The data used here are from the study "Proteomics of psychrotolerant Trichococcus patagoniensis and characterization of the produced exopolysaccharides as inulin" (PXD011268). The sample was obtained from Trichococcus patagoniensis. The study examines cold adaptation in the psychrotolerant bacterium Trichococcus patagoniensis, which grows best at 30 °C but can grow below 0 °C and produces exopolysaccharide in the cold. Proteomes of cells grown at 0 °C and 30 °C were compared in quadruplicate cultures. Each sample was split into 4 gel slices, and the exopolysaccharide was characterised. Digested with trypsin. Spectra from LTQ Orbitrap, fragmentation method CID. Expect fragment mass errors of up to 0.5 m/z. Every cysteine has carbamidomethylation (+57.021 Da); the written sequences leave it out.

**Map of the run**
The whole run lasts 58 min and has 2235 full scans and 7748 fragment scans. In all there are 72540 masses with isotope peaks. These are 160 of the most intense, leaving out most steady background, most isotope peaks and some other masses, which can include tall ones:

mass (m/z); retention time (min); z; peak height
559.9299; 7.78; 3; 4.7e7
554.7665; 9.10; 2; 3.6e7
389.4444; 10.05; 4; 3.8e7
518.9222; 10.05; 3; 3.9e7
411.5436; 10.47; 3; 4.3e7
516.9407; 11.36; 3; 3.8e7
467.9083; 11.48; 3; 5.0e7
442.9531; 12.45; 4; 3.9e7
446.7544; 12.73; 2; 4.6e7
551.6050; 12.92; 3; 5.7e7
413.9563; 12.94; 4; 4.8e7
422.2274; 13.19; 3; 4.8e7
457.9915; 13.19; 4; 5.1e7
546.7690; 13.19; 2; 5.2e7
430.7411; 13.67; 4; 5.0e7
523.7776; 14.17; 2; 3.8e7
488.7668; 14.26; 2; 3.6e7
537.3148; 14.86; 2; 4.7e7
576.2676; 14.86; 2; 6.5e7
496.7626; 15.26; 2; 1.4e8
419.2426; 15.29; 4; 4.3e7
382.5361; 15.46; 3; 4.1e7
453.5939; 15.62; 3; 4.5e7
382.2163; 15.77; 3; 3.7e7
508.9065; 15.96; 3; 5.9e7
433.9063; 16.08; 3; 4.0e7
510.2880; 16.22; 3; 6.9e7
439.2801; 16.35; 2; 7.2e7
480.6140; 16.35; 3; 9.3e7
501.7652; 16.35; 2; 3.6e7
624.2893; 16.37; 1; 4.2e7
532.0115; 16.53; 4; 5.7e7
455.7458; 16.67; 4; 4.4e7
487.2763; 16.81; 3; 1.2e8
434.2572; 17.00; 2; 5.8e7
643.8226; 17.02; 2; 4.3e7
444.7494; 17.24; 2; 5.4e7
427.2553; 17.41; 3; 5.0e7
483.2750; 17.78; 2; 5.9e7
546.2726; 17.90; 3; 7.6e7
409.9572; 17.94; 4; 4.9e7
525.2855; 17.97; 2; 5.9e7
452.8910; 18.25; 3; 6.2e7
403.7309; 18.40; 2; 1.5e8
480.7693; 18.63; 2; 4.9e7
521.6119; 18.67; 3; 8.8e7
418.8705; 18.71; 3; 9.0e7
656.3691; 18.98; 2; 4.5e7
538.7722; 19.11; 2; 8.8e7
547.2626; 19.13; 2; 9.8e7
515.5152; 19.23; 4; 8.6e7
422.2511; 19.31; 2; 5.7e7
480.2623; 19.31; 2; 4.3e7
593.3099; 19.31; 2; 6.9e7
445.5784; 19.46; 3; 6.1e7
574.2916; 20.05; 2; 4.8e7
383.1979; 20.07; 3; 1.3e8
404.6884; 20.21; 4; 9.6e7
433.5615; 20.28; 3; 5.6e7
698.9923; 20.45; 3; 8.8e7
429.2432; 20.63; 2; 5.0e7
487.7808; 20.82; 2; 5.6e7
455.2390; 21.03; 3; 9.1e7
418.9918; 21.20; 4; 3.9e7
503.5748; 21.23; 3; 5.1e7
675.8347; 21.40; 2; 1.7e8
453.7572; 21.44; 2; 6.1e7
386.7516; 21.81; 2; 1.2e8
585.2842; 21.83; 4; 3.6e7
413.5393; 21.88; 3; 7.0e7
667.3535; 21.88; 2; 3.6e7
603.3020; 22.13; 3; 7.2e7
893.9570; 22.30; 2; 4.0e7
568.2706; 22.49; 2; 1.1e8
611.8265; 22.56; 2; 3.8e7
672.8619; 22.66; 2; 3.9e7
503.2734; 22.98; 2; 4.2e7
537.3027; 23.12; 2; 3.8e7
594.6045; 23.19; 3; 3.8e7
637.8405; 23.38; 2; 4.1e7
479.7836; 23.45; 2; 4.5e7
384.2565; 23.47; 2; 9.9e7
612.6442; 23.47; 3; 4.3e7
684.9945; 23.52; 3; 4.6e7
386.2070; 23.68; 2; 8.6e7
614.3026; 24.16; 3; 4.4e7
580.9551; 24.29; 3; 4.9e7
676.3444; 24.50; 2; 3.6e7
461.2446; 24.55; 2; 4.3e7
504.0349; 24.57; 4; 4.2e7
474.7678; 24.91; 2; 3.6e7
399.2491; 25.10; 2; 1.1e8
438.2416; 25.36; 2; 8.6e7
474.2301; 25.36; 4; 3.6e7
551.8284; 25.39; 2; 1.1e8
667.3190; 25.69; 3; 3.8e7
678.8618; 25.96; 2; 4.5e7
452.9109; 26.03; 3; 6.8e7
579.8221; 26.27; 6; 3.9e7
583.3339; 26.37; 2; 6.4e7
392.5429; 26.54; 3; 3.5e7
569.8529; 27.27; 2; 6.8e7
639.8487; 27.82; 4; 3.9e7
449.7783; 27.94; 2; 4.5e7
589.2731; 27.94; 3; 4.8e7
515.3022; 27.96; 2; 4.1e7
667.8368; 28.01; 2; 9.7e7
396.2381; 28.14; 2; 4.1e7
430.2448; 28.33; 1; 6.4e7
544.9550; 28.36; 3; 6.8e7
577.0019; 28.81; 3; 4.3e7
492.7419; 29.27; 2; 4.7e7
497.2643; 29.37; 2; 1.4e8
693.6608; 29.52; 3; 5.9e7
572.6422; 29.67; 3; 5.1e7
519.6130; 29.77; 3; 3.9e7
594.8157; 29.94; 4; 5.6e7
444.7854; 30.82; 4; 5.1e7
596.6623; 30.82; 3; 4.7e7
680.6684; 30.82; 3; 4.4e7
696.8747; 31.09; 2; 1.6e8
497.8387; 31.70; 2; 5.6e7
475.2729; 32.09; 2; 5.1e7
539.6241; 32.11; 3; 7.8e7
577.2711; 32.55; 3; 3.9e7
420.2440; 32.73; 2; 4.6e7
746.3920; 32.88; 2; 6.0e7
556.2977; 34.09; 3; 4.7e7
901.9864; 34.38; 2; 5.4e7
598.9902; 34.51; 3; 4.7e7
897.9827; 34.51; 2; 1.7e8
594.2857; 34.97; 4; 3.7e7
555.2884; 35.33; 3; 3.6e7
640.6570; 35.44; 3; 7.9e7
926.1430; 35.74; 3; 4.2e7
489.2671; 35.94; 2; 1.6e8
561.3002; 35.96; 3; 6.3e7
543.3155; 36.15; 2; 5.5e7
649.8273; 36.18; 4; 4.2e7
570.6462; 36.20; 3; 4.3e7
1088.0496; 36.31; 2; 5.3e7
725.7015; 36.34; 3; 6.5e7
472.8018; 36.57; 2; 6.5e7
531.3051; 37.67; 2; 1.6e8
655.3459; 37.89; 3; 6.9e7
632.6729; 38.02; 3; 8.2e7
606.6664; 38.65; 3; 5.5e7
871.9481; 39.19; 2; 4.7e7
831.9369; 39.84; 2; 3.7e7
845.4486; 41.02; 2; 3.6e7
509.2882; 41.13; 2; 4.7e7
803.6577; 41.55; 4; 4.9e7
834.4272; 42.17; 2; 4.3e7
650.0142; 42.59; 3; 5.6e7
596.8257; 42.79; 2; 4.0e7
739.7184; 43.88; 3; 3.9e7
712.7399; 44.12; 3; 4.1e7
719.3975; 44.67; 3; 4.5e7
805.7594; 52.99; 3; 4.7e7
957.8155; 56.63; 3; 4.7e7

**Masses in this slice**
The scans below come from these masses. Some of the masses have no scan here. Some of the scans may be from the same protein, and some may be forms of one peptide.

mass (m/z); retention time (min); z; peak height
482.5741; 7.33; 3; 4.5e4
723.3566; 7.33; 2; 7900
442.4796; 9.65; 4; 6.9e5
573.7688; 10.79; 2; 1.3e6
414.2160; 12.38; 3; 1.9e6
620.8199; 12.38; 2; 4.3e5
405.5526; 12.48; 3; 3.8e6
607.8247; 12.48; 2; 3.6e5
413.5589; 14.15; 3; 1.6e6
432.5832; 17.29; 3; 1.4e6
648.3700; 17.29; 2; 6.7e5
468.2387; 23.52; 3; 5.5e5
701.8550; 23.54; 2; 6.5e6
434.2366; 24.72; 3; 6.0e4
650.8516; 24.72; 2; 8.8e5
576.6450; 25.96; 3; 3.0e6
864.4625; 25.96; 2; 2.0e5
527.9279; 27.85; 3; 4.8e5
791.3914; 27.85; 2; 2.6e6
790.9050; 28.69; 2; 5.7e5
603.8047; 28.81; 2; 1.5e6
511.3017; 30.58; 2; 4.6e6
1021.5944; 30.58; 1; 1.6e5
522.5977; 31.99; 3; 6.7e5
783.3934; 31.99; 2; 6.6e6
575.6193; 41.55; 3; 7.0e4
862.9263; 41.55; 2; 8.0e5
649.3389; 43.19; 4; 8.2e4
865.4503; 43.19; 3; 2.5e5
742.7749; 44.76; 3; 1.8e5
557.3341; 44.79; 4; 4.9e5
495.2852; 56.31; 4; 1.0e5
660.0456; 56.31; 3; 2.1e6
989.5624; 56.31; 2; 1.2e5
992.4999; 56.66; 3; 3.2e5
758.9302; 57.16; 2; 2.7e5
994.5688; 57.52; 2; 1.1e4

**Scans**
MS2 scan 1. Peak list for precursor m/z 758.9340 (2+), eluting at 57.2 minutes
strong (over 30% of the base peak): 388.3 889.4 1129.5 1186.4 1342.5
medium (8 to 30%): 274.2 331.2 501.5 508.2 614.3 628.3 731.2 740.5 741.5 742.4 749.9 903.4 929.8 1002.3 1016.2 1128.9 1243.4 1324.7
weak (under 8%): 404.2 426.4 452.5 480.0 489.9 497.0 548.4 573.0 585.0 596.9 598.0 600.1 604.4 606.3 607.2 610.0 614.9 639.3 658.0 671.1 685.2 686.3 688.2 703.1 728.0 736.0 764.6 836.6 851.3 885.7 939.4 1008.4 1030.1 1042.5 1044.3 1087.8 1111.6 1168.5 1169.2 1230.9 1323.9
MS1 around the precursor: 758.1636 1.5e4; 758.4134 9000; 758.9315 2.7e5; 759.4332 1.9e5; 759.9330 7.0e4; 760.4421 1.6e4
Best match: GAASDIIFQLLGGVR - 99%
Protein: Inosine-5'-monophosphate dehydrogenase (guaB, A0A2T5IIF9)
Explained peaks: y2 = 274.2, y3 = 331.2, y4 = 388.3, b6-18 = 497.0, y5 = 501.5, y6 = 614.3, b7 = 628.3, p-18^2 = 749.9, y8 = 889.4, b9 = 903.4, y9 = 1002.3, b11-18 = 1111.6, b11 = 1129.5, b12-18 = 1168.5, b12 = 1186.4, b13 = 1243.4, b14-18 = 1324.7, b14 = 1342.5

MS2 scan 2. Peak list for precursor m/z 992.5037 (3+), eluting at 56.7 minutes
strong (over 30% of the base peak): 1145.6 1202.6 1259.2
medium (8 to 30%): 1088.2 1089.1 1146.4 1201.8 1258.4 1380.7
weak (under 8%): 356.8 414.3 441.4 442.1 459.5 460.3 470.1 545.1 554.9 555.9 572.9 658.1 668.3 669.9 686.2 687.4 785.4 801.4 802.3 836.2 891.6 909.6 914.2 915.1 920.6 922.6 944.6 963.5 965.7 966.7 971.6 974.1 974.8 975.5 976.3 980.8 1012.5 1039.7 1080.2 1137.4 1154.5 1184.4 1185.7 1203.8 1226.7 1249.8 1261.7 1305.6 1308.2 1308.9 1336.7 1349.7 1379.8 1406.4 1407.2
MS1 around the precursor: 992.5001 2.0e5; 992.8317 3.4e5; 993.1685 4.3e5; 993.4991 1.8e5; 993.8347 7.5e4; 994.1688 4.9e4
Best match: SESGVIIDPFFLTPDHLVAEAENLM[+15.9949]SK - 90%
Protein: Inosine-5'-monophosphate dehydrogenase (guaB, A0A2T5IIF9)
Explained peaks: b5-18 = 442.1, b5 = 460.3, b7-18 = 668.3, b7 = 686.2, b7 13C = 687.4, y14^2 = 785.4, b8 = 801.4, b8 13C = 802.3, y15^2 = 836.2, y25^3 = 920.6, y19^2 = 1088.2, y20^2 = 1145.6, y21^2 = 1202.6, y22^2 = 1258.4, y23^2 = 1308.2, y24^2 = 1336.7

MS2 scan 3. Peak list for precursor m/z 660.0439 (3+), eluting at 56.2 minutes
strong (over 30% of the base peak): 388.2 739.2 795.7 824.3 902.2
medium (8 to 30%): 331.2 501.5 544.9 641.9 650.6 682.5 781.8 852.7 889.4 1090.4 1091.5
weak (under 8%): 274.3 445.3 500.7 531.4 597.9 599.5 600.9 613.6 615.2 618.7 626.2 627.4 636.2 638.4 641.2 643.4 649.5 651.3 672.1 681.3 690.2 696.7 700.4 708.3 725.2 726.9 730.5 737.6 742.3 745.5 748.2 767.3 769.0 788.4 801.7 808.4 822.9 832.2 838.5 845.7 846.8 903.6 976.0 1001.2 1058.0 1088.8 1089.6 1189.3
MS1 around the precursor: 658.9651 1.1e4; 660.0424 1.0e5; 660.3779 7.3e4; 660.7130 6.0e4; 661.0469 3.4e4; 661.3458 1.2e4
Compared with scan 1, the neutral mass is about 461.26 Da heavier. Recurring here: scan 1's y3, y4 and y8. Shifted by that mass: scan 1's b7 to 1089.6 (b11 here).
Best match: VAYKGAASDIIFQLLGGVR - 99%
Protein: Inosine-5'-monophosphate dehydrogenase (guaB, A0A2T5IIF9)
Explained peaks: y3 = 331.2, y4 = 388.2, y5 or y9^2 = 501.5, b7-18 = 643.4, y12-18^2 = 650.6, b13^2 = 682.5, b14^2 = 739.2, y7 = 742.3, b8 = 748.2, b15^2 = 795.7, y16^2 = 822.9, b16^2 = 824.3, b17^2 = 852.7, y8 = 889.4, b18^2 = 902.2, b11 = 1089.6

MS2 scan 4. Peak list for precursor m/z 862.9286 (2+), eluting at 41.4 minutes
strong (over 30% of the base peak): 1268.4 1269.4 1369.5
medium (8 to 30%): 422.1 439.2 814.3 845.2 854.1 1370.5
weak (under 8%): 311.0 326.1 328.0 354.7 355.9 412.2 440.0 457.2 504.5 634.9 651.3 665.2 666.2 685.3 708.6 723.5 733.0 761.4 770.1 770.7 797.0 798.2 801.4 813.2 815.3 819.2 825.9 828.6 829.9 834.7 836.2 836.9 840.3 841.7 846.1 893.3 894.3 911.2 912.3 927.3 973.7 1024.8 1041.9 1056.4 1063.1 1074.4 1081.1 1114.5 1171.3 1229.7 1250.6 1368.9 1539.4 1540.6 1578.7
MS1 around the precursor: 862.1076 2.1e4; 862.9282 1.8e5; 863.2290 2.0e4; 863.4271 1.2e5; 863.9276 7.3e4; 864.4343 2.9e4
Best match: GQGLTPEDIYFDELK - 99%
Protein: Glycine--tRNA ligase beta subunit (glyS, A0A2T5IKB5)
Explained peaks: a4 = 328.0, b5-18 = 439.2, b5 = 457.2, y10^2 = 634.9, y5 = 651.3, y11^2 = 685.3, y13-18^2 = 761.4, y6 = 814.3, y6 13C = 815.3, p-18^2 = 854.1, b9-18 = 893.3, b9 = 911.2, b9 13C = 912.3, y7 = 927.3, b10-18 = 1056.4, b10 = 1074.4, y10 = 1268.4, y10 13C = 1269.4, y11 = 1369.5, y11 13C = 1370.5

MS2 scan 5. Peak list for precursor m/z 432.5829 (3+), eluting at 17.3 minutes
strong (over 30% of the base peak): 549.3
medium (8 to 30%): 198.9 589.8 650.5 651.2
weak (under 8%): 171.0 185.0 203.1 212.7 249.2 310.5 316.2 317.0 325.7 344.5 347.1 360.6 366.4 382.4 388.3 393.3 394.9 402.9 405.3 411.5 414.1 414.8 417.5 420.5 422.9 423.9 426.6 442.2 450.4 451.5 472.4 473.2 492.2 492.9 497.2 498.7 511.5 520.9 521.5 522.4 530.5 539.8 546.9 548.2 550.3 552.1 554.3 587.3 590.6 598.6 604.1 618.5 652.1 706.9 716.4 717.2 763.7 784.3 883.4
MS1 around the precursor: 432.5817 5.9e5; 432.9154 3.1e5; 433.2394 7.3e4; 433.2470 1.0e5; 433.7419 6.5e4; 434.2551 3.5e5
Best match: VVTIVGHGADTVK - 99%
Protein: Bifunctional protein GlmU (glmU, A0A2T5IPB8)
Explained peaks: b2 = 198.9, b8^2 = 382.4, y9^2 = 442.2, y10^2 = 498.7, y11^2 = 549.3, y12-18^2 = 589.8

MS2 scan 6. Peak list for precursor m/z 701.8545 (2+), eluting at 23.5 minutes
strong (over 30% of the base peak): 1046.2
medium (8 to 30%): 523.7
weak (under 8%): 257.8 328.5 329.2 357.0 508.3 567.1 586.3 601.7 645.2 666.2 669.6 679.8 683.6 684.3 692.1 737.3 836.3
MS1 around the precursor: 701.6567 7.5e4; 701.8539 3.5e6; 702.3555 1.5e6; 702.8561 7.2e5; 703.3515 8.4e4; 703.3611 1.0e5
Best match: ISGVPIVNDM[+15.9949]GER - 99%
Protein: Inosine-5'-monophosphate dehydrogenase (guaB, A0A2T5IIF9)
Explained peaks: a4 = 329.2, b4 = 357.0, y4 = 508.3, y9^2 = 523.7, b6 = 567.1, y11^2 = 601.7, b7 = 666.2, y6 = 737.3, y7 = 836.3, y9 = 1046.2

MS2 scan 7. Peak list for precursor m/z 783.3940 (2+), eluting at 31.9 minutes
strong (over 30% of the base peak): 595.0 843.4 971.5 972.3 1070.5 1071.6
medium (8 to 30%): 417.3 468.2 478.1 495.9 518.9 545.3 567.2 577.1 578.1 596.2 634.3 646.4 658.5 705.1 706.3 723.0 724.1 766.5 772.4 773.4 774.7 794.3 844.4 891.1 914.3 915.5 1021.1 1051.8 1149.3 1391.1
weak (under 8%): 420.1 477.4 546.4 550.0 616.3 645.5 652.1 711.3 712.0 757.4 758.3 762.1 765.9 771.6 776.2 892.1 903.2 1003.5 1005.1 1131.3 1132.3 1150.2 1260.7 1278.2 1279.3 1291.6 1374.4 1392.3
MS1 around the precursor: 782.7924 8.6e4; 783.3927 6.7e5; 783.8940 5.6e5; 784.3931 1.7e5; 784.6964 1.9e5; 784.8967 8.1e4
Best match: SGMGYVGAANLQELR - 99%
Protein: Inosine-5'-monophosphate dehydrogenase (guaB, A0A2T5IIF9)
Explained peaks: y3 = 417.3, a5 = 468.2, b5-18 = 478.1, b5 = 495.9, y4 = 545.3, y4 13C = 546.4, a6 = 567.2, b6-18 = 577.1, b6-18 13C = 578.1, b6 = 595.0, b7 = 652.1, y5 = 658.5, b8-18 = 705.1, b8-18 13C = 706.3, y13^2 = 711.3, b8 = 723.0, b8 13C = 724.1, y6 = 772.4, y6 13C = 773.4, b9-18 = 776.2, b9 = 794.3, y7 = 843.4, y7 13C = 844.4, b10-17 = 891.1, b10-17 13C = 892.1, y8 = 914.3, y8 13C = 915.5, y9 = 971.5, y9 13C = 972.3, b11-18 = 1003.5, b11 = 1021.1, y10 = 1070.5, y10 13C = 1071.6, b12-18 = 1131.3, b12-17 = 1132.3, b12 = 1149.3, b12 13C = 1150.2, b14-17 = 1374.4

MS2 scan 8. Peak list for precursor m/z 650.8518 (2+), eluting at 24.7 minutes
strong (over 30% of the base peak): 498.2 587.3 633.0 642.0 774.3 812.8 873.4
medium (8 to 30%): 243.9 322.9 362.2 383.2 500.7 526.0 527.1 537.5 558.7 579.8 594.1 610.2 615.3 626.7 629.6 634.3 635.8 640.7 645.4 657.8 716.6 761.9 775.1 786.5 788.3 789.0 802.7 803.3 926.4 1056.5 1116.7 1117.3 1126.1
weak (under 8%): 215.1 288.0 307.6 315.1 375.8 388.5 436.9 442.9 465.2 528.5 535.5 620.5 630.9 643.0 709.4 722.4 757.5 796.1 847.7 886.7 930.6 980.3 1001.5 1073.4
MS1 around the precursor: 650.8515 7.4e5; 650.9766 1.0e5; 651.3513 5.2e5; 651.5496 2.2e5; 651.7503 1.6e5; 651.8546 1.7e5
Best match: LADQVEM[+15.9949]PILR - 99%
Protein: Putative transcriptional regulator (C8U37_1332, A0A2T5I7Z6)
Explained peaks: y2 = 288.0, y3-18 = 383.2, y4 = 498.2, b5 = 527.1, y9^2 = 558.7, y10^2 = 594.1, p-18^2 = 642.0, y5 = 645.4, y6 = 774.3, y6 13C = 775.1, b7 = 803.3, y7 = 873.4, y8 = 1001.5

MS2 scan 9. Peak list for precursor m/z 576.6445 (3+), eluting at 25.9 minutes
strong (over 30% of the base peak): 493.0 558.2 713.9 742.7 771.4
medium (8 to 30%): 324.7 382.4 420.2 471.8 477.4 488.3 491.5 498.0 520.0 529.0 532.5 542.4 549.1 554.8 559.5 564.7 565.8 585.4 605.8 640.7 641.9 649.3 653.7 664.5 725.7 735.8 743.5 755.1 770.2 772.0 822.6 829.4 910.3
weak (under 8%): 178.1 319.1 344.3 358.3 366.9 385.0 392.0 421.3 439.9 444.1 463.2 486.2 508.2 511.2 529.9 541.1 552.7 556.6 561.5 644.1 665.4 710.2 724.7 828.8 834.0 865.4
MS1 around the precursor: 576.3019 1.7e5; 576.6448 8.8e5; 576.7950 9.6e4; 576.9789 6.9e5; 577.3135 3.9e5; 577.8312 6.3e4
Best match: ADDEQLAQEKLQVIK - 99%
Protein: phosphoglucomutase (alpha-D-glucose-1,6-bisphosphate-dependent) (C8U37_10249, A0A2T5IQ57)
Explained peaks: y8^2 = 493.0, y9^2 = 529.0, b10^2 = 564.7, y10^2 = 585.4, y11^2 = 649.3, y12^2 = 713.9, y13^2 = 771.4, y14^2 = 829.4

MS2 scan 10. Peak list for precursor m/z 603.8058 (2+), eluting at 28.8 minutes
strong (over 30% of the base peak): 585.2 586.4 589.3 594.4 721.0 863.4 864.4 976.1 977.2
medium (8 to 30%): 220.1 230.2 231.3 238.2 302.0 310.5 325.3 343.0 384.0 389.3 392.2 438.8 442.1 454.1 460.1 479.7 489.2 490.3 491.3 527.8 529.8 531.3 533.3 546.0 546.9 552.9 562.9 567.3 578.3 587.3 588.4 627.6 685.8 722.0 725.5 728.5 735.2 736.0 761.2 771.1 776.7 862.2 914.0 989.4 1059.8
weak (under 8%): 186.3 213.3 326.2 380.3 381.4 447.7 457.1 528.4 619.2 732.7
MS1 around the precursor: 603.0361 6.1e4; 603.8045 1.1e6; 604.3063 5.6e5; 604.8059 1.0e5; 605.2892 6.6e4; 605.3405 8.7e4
Best match: NDIQEFALEK - 98%
Protein: Putative transcriptional regulator (C8U37_1332, A0A2T5I7Z6)
Explained peaks: b2 = 230.2, b3 = 343.0, y3 = 389.3, b4-17 = 454.1, y4 = 460.1, y8^2 = 489.2, p-18^2 = 594.4

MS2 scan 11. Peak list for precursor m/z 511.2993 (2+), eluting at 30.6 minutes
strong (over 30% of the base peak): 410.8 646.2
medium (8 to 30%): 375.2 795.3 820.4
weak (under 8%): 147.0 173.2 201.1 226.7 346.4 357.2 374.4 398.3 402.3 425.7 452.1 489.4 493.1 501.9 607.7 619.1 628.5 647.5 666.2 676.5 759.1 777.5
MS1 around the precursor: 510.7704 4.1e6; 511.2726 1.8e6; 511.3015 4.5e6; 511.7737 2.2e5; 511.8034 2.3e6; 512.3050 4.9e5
Best match: IIETLTGFK - 90%
Protein: phosphoglucomutase (alpha-D-glucose-1,6-bisphosphate-dependent) (C8U37_10249, A0A2T5IQ57)
Explained peaks: y1 = 147.0, y6 = 666.2, y7 = 795.3

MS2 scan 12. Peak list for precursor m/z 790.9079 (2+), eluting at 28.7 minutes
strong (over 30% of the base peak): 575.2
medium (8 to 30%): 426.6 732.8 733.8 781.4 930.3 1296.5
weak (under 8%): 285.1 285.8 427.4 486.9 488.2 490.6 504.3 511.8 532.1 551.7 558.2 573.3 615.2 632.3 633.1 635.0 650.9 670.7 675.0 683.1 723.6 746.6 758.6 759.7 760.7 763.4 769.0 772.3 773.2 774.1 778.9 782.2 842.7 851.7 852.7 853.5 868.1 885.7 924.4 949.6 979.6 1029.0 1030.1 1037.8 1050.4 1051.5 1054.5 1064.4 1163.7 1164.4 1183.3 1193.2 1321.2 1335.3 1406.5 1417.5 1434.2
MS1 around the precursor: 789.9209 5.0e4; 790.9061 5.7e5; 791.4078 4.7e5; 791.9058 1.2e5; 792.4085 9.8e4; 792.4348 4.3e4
Best match: NAVIEQM[+15.9949]DIYQLK - 90%
Protein: Putative transcriptional regulator (C8U37_1332, A0A2T5I7Z6)
Explained peaks: b3 = 285.1, y9 = 1183.3, b10 = 1193.2, y10 = 1296.5, a12 = 1406.5, b12-17 = 1417.5

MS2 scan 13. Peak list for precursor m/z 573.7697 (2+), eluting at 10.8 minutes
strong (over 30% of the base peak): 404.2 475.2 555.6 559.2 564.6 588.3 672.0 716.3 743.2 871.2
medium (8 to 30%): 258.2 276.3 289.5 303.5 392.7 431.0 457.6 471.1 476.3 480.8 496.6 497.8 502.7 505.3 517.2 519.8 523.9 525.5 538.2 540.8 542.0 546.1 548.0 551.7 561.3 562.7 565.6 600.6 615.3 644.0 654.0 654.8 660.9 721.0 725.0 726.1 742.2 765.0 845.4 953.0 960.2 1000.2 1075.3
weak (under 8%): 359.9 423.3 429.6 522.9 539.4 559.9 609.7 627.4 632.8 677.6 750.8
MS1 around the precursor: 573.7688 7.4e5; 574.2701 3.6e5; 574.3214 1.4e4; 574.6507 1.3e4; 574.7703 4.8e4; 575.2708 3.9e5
Against scan 9, this peptide measures about 581.39 Da lighter. Shifted by that mass, divided by the ion's charge: scan 9's y12^2 to 423.3 (y7^2 here), y13^2 to 480.8 (y8^2 here), y14^2 to 538.2 (y9^2 here).
Best match: ADDEQLAQEK - 99%
Protein: phosphoglucomutase (alpha-D-glucose-1,6-bisphosphate-dependent) (C8U37_10249, A0A2T5IQ57)
Explained peaks: y3 = 404.2, y7^2 = 423.3, b4 = 431.0, y4 = 475.2, y4 13C = 476.3, y8^2 = 480.8, y9^2 = 538.2, b5 = 559.2, p-18^2 = 564.6, y5 = 588.3, y6 = 716.3, b7 = 743.2, y7 = 845.4, b8 = 871.2, b9 = 1000.2, y9 = 1075.3

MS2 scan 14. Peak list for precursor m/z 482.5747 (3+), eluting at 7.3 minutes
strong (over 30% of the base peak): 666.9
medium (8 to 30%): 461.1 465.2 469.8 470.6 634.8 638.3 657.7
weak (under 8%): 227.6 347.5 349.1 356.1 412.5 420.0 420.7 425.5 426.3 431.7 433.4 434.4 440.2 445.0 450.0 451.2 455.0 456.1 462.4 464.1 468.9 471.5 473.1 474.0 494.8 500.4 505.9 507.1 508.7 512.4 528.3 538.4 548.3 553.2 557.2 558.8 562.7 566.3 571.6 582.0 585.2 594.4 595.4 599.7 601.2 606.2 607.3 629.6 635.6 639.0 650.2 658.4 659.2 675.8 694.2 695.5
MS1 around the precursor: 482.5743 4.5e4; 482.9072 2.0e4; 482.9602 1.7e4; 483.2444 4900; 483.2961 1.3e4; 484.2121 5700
Best match: IGSIHDKM[+15.9949]DNTAK - 99%
Protein: Glycine--tRNA ligase beta subunit (glyS, A0A2T5IKB5)
Explained peaks: y8-18^2 or y8-17^2 = 461.1, y8^2 = 469.8, y5 = 548.3, y11^2 = 638.3, y12-18^2 = 657.7, y12^2 = 666.9

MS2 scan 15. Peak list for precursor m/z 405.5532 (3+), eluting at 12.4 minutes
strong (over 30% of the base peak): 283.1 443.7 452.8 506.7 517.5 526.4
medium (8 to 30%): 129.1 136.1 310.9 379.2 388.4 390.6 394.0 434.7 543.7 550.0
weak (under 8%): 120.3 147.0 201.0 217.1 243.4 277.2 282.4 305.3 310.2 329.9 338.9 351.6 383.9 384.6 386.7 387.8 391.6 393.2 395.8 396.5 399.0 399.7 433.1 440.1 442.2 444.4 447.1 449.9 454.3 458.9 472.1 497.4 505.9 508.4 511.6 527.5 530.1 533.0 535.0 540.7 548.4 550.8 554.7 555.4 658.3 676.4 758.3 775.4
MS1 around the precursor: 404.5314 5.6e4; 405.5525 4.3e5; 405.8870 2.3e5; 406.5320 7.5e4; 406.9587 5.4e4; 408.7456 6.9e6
Best match: YFEVKDKTGK - 99%
Protein: Glycine--tRNA ligase beta subunit (glyS, A0A2T5IKB5)
Explained peaks: y1-18 = 129.1, imm. Y = 136.1, y1 = 147.0, a2 = 283.1, b2 = 310.9, y7-18^2 = 379.2, y7^2 = 388.4, y4 = 433.1, b3 = 440.1, y8-18^2 = 443.7, y8^2 = 452.8, b8^2 = 506.7, y9^2 = 526.4, y5 = 548.4, y6 = 676.4, y7 = 775.4

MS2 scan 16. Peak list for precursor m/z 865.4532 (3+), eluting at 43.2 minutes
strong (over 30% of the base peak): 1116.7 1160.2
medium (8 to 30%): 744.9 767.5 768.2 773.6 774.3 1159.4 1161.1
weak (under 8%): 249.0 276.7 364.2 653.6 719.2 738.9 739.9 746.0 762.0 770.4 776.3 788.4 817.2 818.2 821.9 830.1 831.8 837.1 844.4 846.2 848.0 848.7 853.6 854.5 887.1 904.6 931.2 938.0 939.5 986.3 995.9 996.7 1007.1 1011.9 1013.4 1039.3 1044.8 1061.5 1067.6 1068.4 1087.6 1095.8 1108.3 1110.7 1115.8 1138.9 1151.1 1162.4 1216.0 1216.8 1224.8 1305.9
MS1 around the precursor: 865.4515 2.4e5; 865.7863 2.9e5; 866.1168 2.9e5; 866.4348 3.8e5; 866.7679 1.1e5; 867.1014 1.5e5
Best match: YISPGSLMIVGNRNDIQEFALEK - 99%
Protein: Putative transcriptional regulator (C8U37_1332, A0A2T5I7Z6)
Explained peaks: y20^3 = 744.9, y13^2 = 767.5, y21^3 = 773.6, y14^2 = 817.2, y16^2 = 939.5, y17^2 = 995.9, y19^2 = 1067.6, y21^2 = 1159.4

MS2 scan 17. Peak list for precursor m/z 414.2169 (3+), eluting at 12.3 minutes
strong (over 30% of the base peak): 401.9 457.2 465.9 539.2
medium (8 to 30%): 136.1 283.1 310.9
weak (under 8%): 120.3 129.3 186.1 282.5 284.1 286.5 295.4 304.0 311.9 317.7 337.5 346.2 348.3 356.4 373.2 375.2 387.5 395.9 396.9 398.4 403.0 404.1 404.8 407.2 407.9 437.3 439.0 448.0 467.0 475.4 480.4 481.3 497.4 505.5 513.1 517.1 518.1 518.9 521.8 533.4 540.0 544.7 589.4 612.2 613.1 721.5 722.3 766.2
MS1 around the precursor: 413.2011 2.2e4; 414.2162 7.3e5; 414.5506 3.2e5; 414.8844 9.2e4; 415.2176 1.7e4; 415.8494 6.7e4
Best match: YFQGGVNEAKK - 99%
Protein: Inosine-5'-monophosphate dehydrogenase (guaB, A0A2T5IIF9)
Explained peaks: imm. Y = 136.1, a2 = 283.1, y5^2 = 295.4, b2 or y9^3 = 310.9, y3 = 346.2, y7^2 = 373.2, y8^2 = 401.9, y9^2 = 465.9, y10^2 = 539.2, y5 = 589.4

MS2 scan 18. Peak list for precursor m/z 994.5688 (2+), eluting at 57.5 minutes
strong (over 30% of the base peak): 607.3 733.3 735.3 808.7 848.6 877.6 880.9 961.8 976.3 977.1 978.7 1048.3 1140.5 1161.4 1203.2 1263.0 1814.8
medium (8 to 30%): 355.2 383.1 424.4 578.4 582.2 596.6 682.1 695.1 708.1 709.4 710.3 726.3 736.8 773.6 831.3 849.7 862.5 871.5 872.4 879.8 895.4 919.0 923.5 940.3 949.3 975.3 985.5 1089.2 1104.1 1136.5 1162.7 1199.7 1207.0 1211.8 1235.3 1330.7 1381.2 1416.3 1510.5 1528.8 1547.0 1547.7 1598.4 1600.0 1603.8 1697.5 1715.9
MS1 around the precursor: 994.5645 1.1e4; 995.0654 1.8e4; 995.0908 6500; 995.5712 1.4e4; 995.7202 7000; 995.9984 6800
Best match: LNTLGNLTLSILQFADVR - 99%
Protein: Glycine--tRNA ligase beta subunit (glyS, A0A2T5IKB5)
Explained peaks: b4-18 = 424.4, y5 = 607.3, b7-17 = 709.4, b7 = 726.3, y6 = 735.3, y7-17 = 831.3, y7 = 848.6, y7 13C = 849.7, y16^2 = 880.9, b9-17 = 923.5, b9 = 940.3, y8 = 961.8, p-18^2 = 985.5, y9 = 1048.3, b11 = 1140.5, y10 = 1161.4, y11 = 1263.0, b14 = 1528.8, y14 = 1547.0, b15 = 1600.0

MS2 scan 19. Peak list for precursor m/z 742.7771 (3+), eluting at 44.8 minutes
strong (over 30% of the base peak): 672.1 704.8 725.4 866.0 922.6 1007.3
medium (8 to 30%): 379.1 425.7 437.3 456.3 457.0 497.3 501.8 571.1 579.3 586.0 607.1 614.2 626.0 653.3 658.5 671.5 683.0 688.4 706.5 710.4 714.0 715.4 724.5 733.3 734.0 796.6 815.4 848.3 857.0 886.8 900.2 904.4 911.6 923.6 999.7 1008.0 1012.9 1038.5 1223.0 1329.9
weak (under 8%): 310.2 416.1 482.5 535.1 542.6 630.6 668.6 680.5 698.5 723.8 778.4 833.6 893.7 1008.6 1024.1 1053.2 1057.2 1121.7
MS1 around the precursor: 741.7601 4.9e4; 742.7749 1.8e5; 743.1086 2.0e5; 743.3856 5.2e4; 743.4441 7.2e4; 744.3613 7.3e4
Best match: LVGIITAKDILGKADTLSLER - 99%
Protein: Putative transcriptional regulator (C8U37_1332, A0A2T5I7Z6)
Explained peaks: b9^2 = 456.3, y12^2 = 658.5, b7 = 668.6, y19^3 = 672.1, b14-18^2 = 688.4, b8-18 = 778.4, b8 = 796.6, y15^2 or y7-18 = 815.4, y7 = 833.6, y16-18^2 = 857.0, y16^2 = 866.0, b9-18 = 893.7, y8 = 904.4, b9 = 911.6, y17^2 = 922.6, y19^2 = 1007.3, y20^2 = 1057.2

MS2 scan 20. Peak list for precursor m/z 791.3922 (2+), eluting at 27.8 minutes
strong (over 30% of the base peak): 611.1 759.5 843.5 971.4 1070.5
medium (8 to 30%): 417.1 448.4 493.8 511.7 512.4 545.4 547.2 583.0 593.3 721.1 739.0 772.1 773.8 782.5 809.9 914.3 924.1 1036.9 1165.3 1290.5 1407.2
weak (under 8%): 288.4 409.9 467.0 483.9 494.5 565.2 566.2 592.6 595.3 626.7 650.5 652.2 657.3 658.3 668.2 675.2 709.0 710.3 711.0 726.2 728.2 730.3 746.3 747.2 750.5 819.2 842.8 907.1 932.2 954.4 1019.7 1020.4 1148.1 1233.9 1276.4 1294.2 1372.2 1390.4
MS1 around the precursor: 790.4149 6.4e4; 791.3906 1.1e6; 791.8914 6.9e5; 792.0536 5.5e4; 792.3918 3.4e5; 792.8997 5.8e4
Against scan 7, the neutral mass is about 16.00 Da heavier. Recurring here: that scan's y3, y4, y5, y6, y7, y8, y9 and y10. Shifted by that mass: that scan's b5 to 511.7, b6 to 611.1, b7 to 668.2, b8 to 739.0, b9 to 809.9.
Best match: SGM[+15.9949]GYVGAANLQELR - 99%
Protein: Inosine-5'-monophosphate dehydrogenase (guaB, A0A2T5IIF9)
Explained peaks: y3 = 417.1, a5 = 483.9, b5 = 511.7, y4 = 545.4, a6 = 583.0, b6-18 = 593.3, b6 = 611.1, y5 = 658.3, b7 = 668.2, b8-18 = 721.1, b8 = 739.0, y6 = 772.1, p-18^2 = 782.5, b9 = 809.9, y7 = 843.5, b10-17 = 907.1, y8 = 914.3, b10 = 924.1, y9-17 = 954.4, y9 = 971.4, b11-17 = 1020.4, y10 = 1070.5, b12 = 1165.3, b13-18 = 1276.4, y12 = 1290.5, b14-17 = 1390.4

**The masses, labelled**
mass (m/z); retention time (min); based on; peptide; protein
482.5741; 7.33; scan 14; IGSIHDKM[+15.9949]DNTAK; glyS
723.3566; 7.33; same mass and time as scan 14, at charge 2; IGSIHDKM[+15.9949]DNTAK; glyS
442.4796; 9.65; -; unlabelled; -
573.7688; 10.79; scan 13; ADDEQLAQEK; phosphoglucomutase (alpha-D-glucose-1,6-bisphosphate-dependent) (A0A2T5IQ57)
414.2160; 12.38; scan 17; YFQGGVNEAKK; guaB
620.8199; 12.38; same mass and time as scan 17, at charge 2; YFQGGVNEAKK; guaB
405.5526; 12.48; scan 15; YFEVKDKTGK; glyS
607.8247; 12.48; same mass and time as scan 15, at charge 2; YFEVKDKTGK; glyS
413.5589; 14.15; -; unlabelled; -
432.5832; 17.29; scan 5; VVTIVGHGADTVK; glmU
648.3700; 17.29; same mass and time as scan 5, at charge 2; VVTIVGHGADTVK; glmU
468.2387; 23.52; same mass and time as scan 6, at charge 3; ISGVPIVNDM[+15.9949]GER; guaB
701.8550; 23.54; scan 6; ISGVPIVNDM[+15.9949]GER; guaB
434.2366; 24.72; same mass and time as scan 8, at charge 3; LADQVEM[+15.9949]PILR; Putative transcriptional regulator (A0A2T5I7Z6)
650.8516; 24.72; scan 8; LADQVEM[+15.9949]PILR; Putative transcriptional regulator (A0A2T5I7Z6)
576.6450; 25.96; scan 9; ADDEQLAQEKLQVIK; phosphoglucomutase (alpha-D-glucose-1,6-bisphosphate-dependent) (A0A2T5IQ57)
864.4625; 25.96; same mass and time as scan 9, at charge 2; ADDEQLAQEKLQVIK; phosphoglucomutase (alpha-D-glucose-1,6-bisphosphate-dependent) (A0A2T5IQ57)
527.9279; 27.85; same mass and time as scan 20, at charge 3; SGM[+15.9949]GYVGAANLQELR; guaB
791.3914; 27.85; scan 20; SGM[+15.9949]GYVGAANLQELR; guaB
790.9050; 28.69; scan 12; NAVIEQM[+15.9949]DIYQLK; Putative transcriptional regulator (A0A2T5I7Z6)
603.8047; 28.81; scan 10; NDIQEFALEK; Putative transcriptional regulator (A0A2T5I7Z6)
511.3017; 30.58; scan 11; IIETLTGFK; phosphoglucomutase (alpha-D-glucose-1,6-bisphosphate-dependent) (A0A2T5IQ57)
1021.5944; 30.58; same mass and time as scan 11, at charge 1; IIETLTGFK; phosphoglucomutase (alpha-D-glucose-1,6-bisphosphate-dependent) (A0A2T5IQ57)
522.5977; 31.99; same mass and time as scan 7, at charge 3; SGMGYVGAANLQELR; guaB
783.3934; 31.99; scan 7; SGMGYVGAANLQELR; guaB
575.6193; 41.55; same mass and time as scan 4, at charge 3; GQGLTPEDIYFDELK; glyS
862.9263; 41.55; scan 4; GQGLTPEDIYFDELK; glyS
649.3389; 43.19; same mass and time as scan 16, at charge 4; YISPGSLMIVGNRNDIQEFALEK; Putative transcriptional regulator (A0A2T5I7Z6)
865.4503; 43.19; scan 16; YISPGSLMIVGNRNDIQEFALEK; Putative transcriptional regulator (A0A2T5I7Z6)
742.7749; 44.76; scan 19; LVGIITAKDILGKADTLSLER; Putative transcriptional regulator (A0A2T5I7Z6)
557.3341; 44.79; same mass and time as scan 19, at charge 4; LVGIITAKDILGKADTLSLER; Putative transcriptional regulator (A0A2T5I7Z6)
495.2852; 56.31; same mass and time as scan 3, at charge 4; VAYKGAASDIIFQLLGGVR; guaB
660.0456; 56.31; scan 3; VAYKGAASDIIFQLLGGVR; guaB
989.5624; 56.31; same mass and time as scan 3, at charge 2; VAYKGAASDIIFQLLGGVR; guaB
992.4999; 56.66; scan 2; SESGVIIDPFFLTPDHLVAEAENLM[+15.9949]SK; guaB
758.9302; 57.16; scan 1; GAASDIIFQLLGGVR; guaB
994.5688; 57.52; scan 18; LNTLGNLTLSILQFADVR; glyS

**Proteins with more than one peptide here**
- Scans 1, 2, 3, 6, 7, 17 and 20: 6 peptides of Inosine-5'-monophosphate dehydrogenase (guaB, A0A2T5IIF9). These scans cover residues 93-119, 122-134, 407-417 and 427-460 of its 494 residues.
- Scans 4, 14, 15 and 18: 4 peptides of Glycine--tRNA ligase beta subunit (glyS, A0A2T5IKB5). These scans cover residues 96-110, 283-292, 354-366 and 665-682 of its 687 residues.
- Scans 8, 10, 12, 16 and 19: 5 peptides of Putative transcriptional regulator (C8U37_1332, A0A2T5I7Z6). These scans cover residues 112-134, 153-163, 234-254 and 380-392 of its 440 residues.
- Scans 9, 11 and 13: 3 peptides of phosphoglucomutase (alpha-D-glucose-1,6-bisphosphate-dependent) (C8U37_10249, A0A2T5IQ57). These scans cover residues 349-357 and 516-530 of its 541 residues.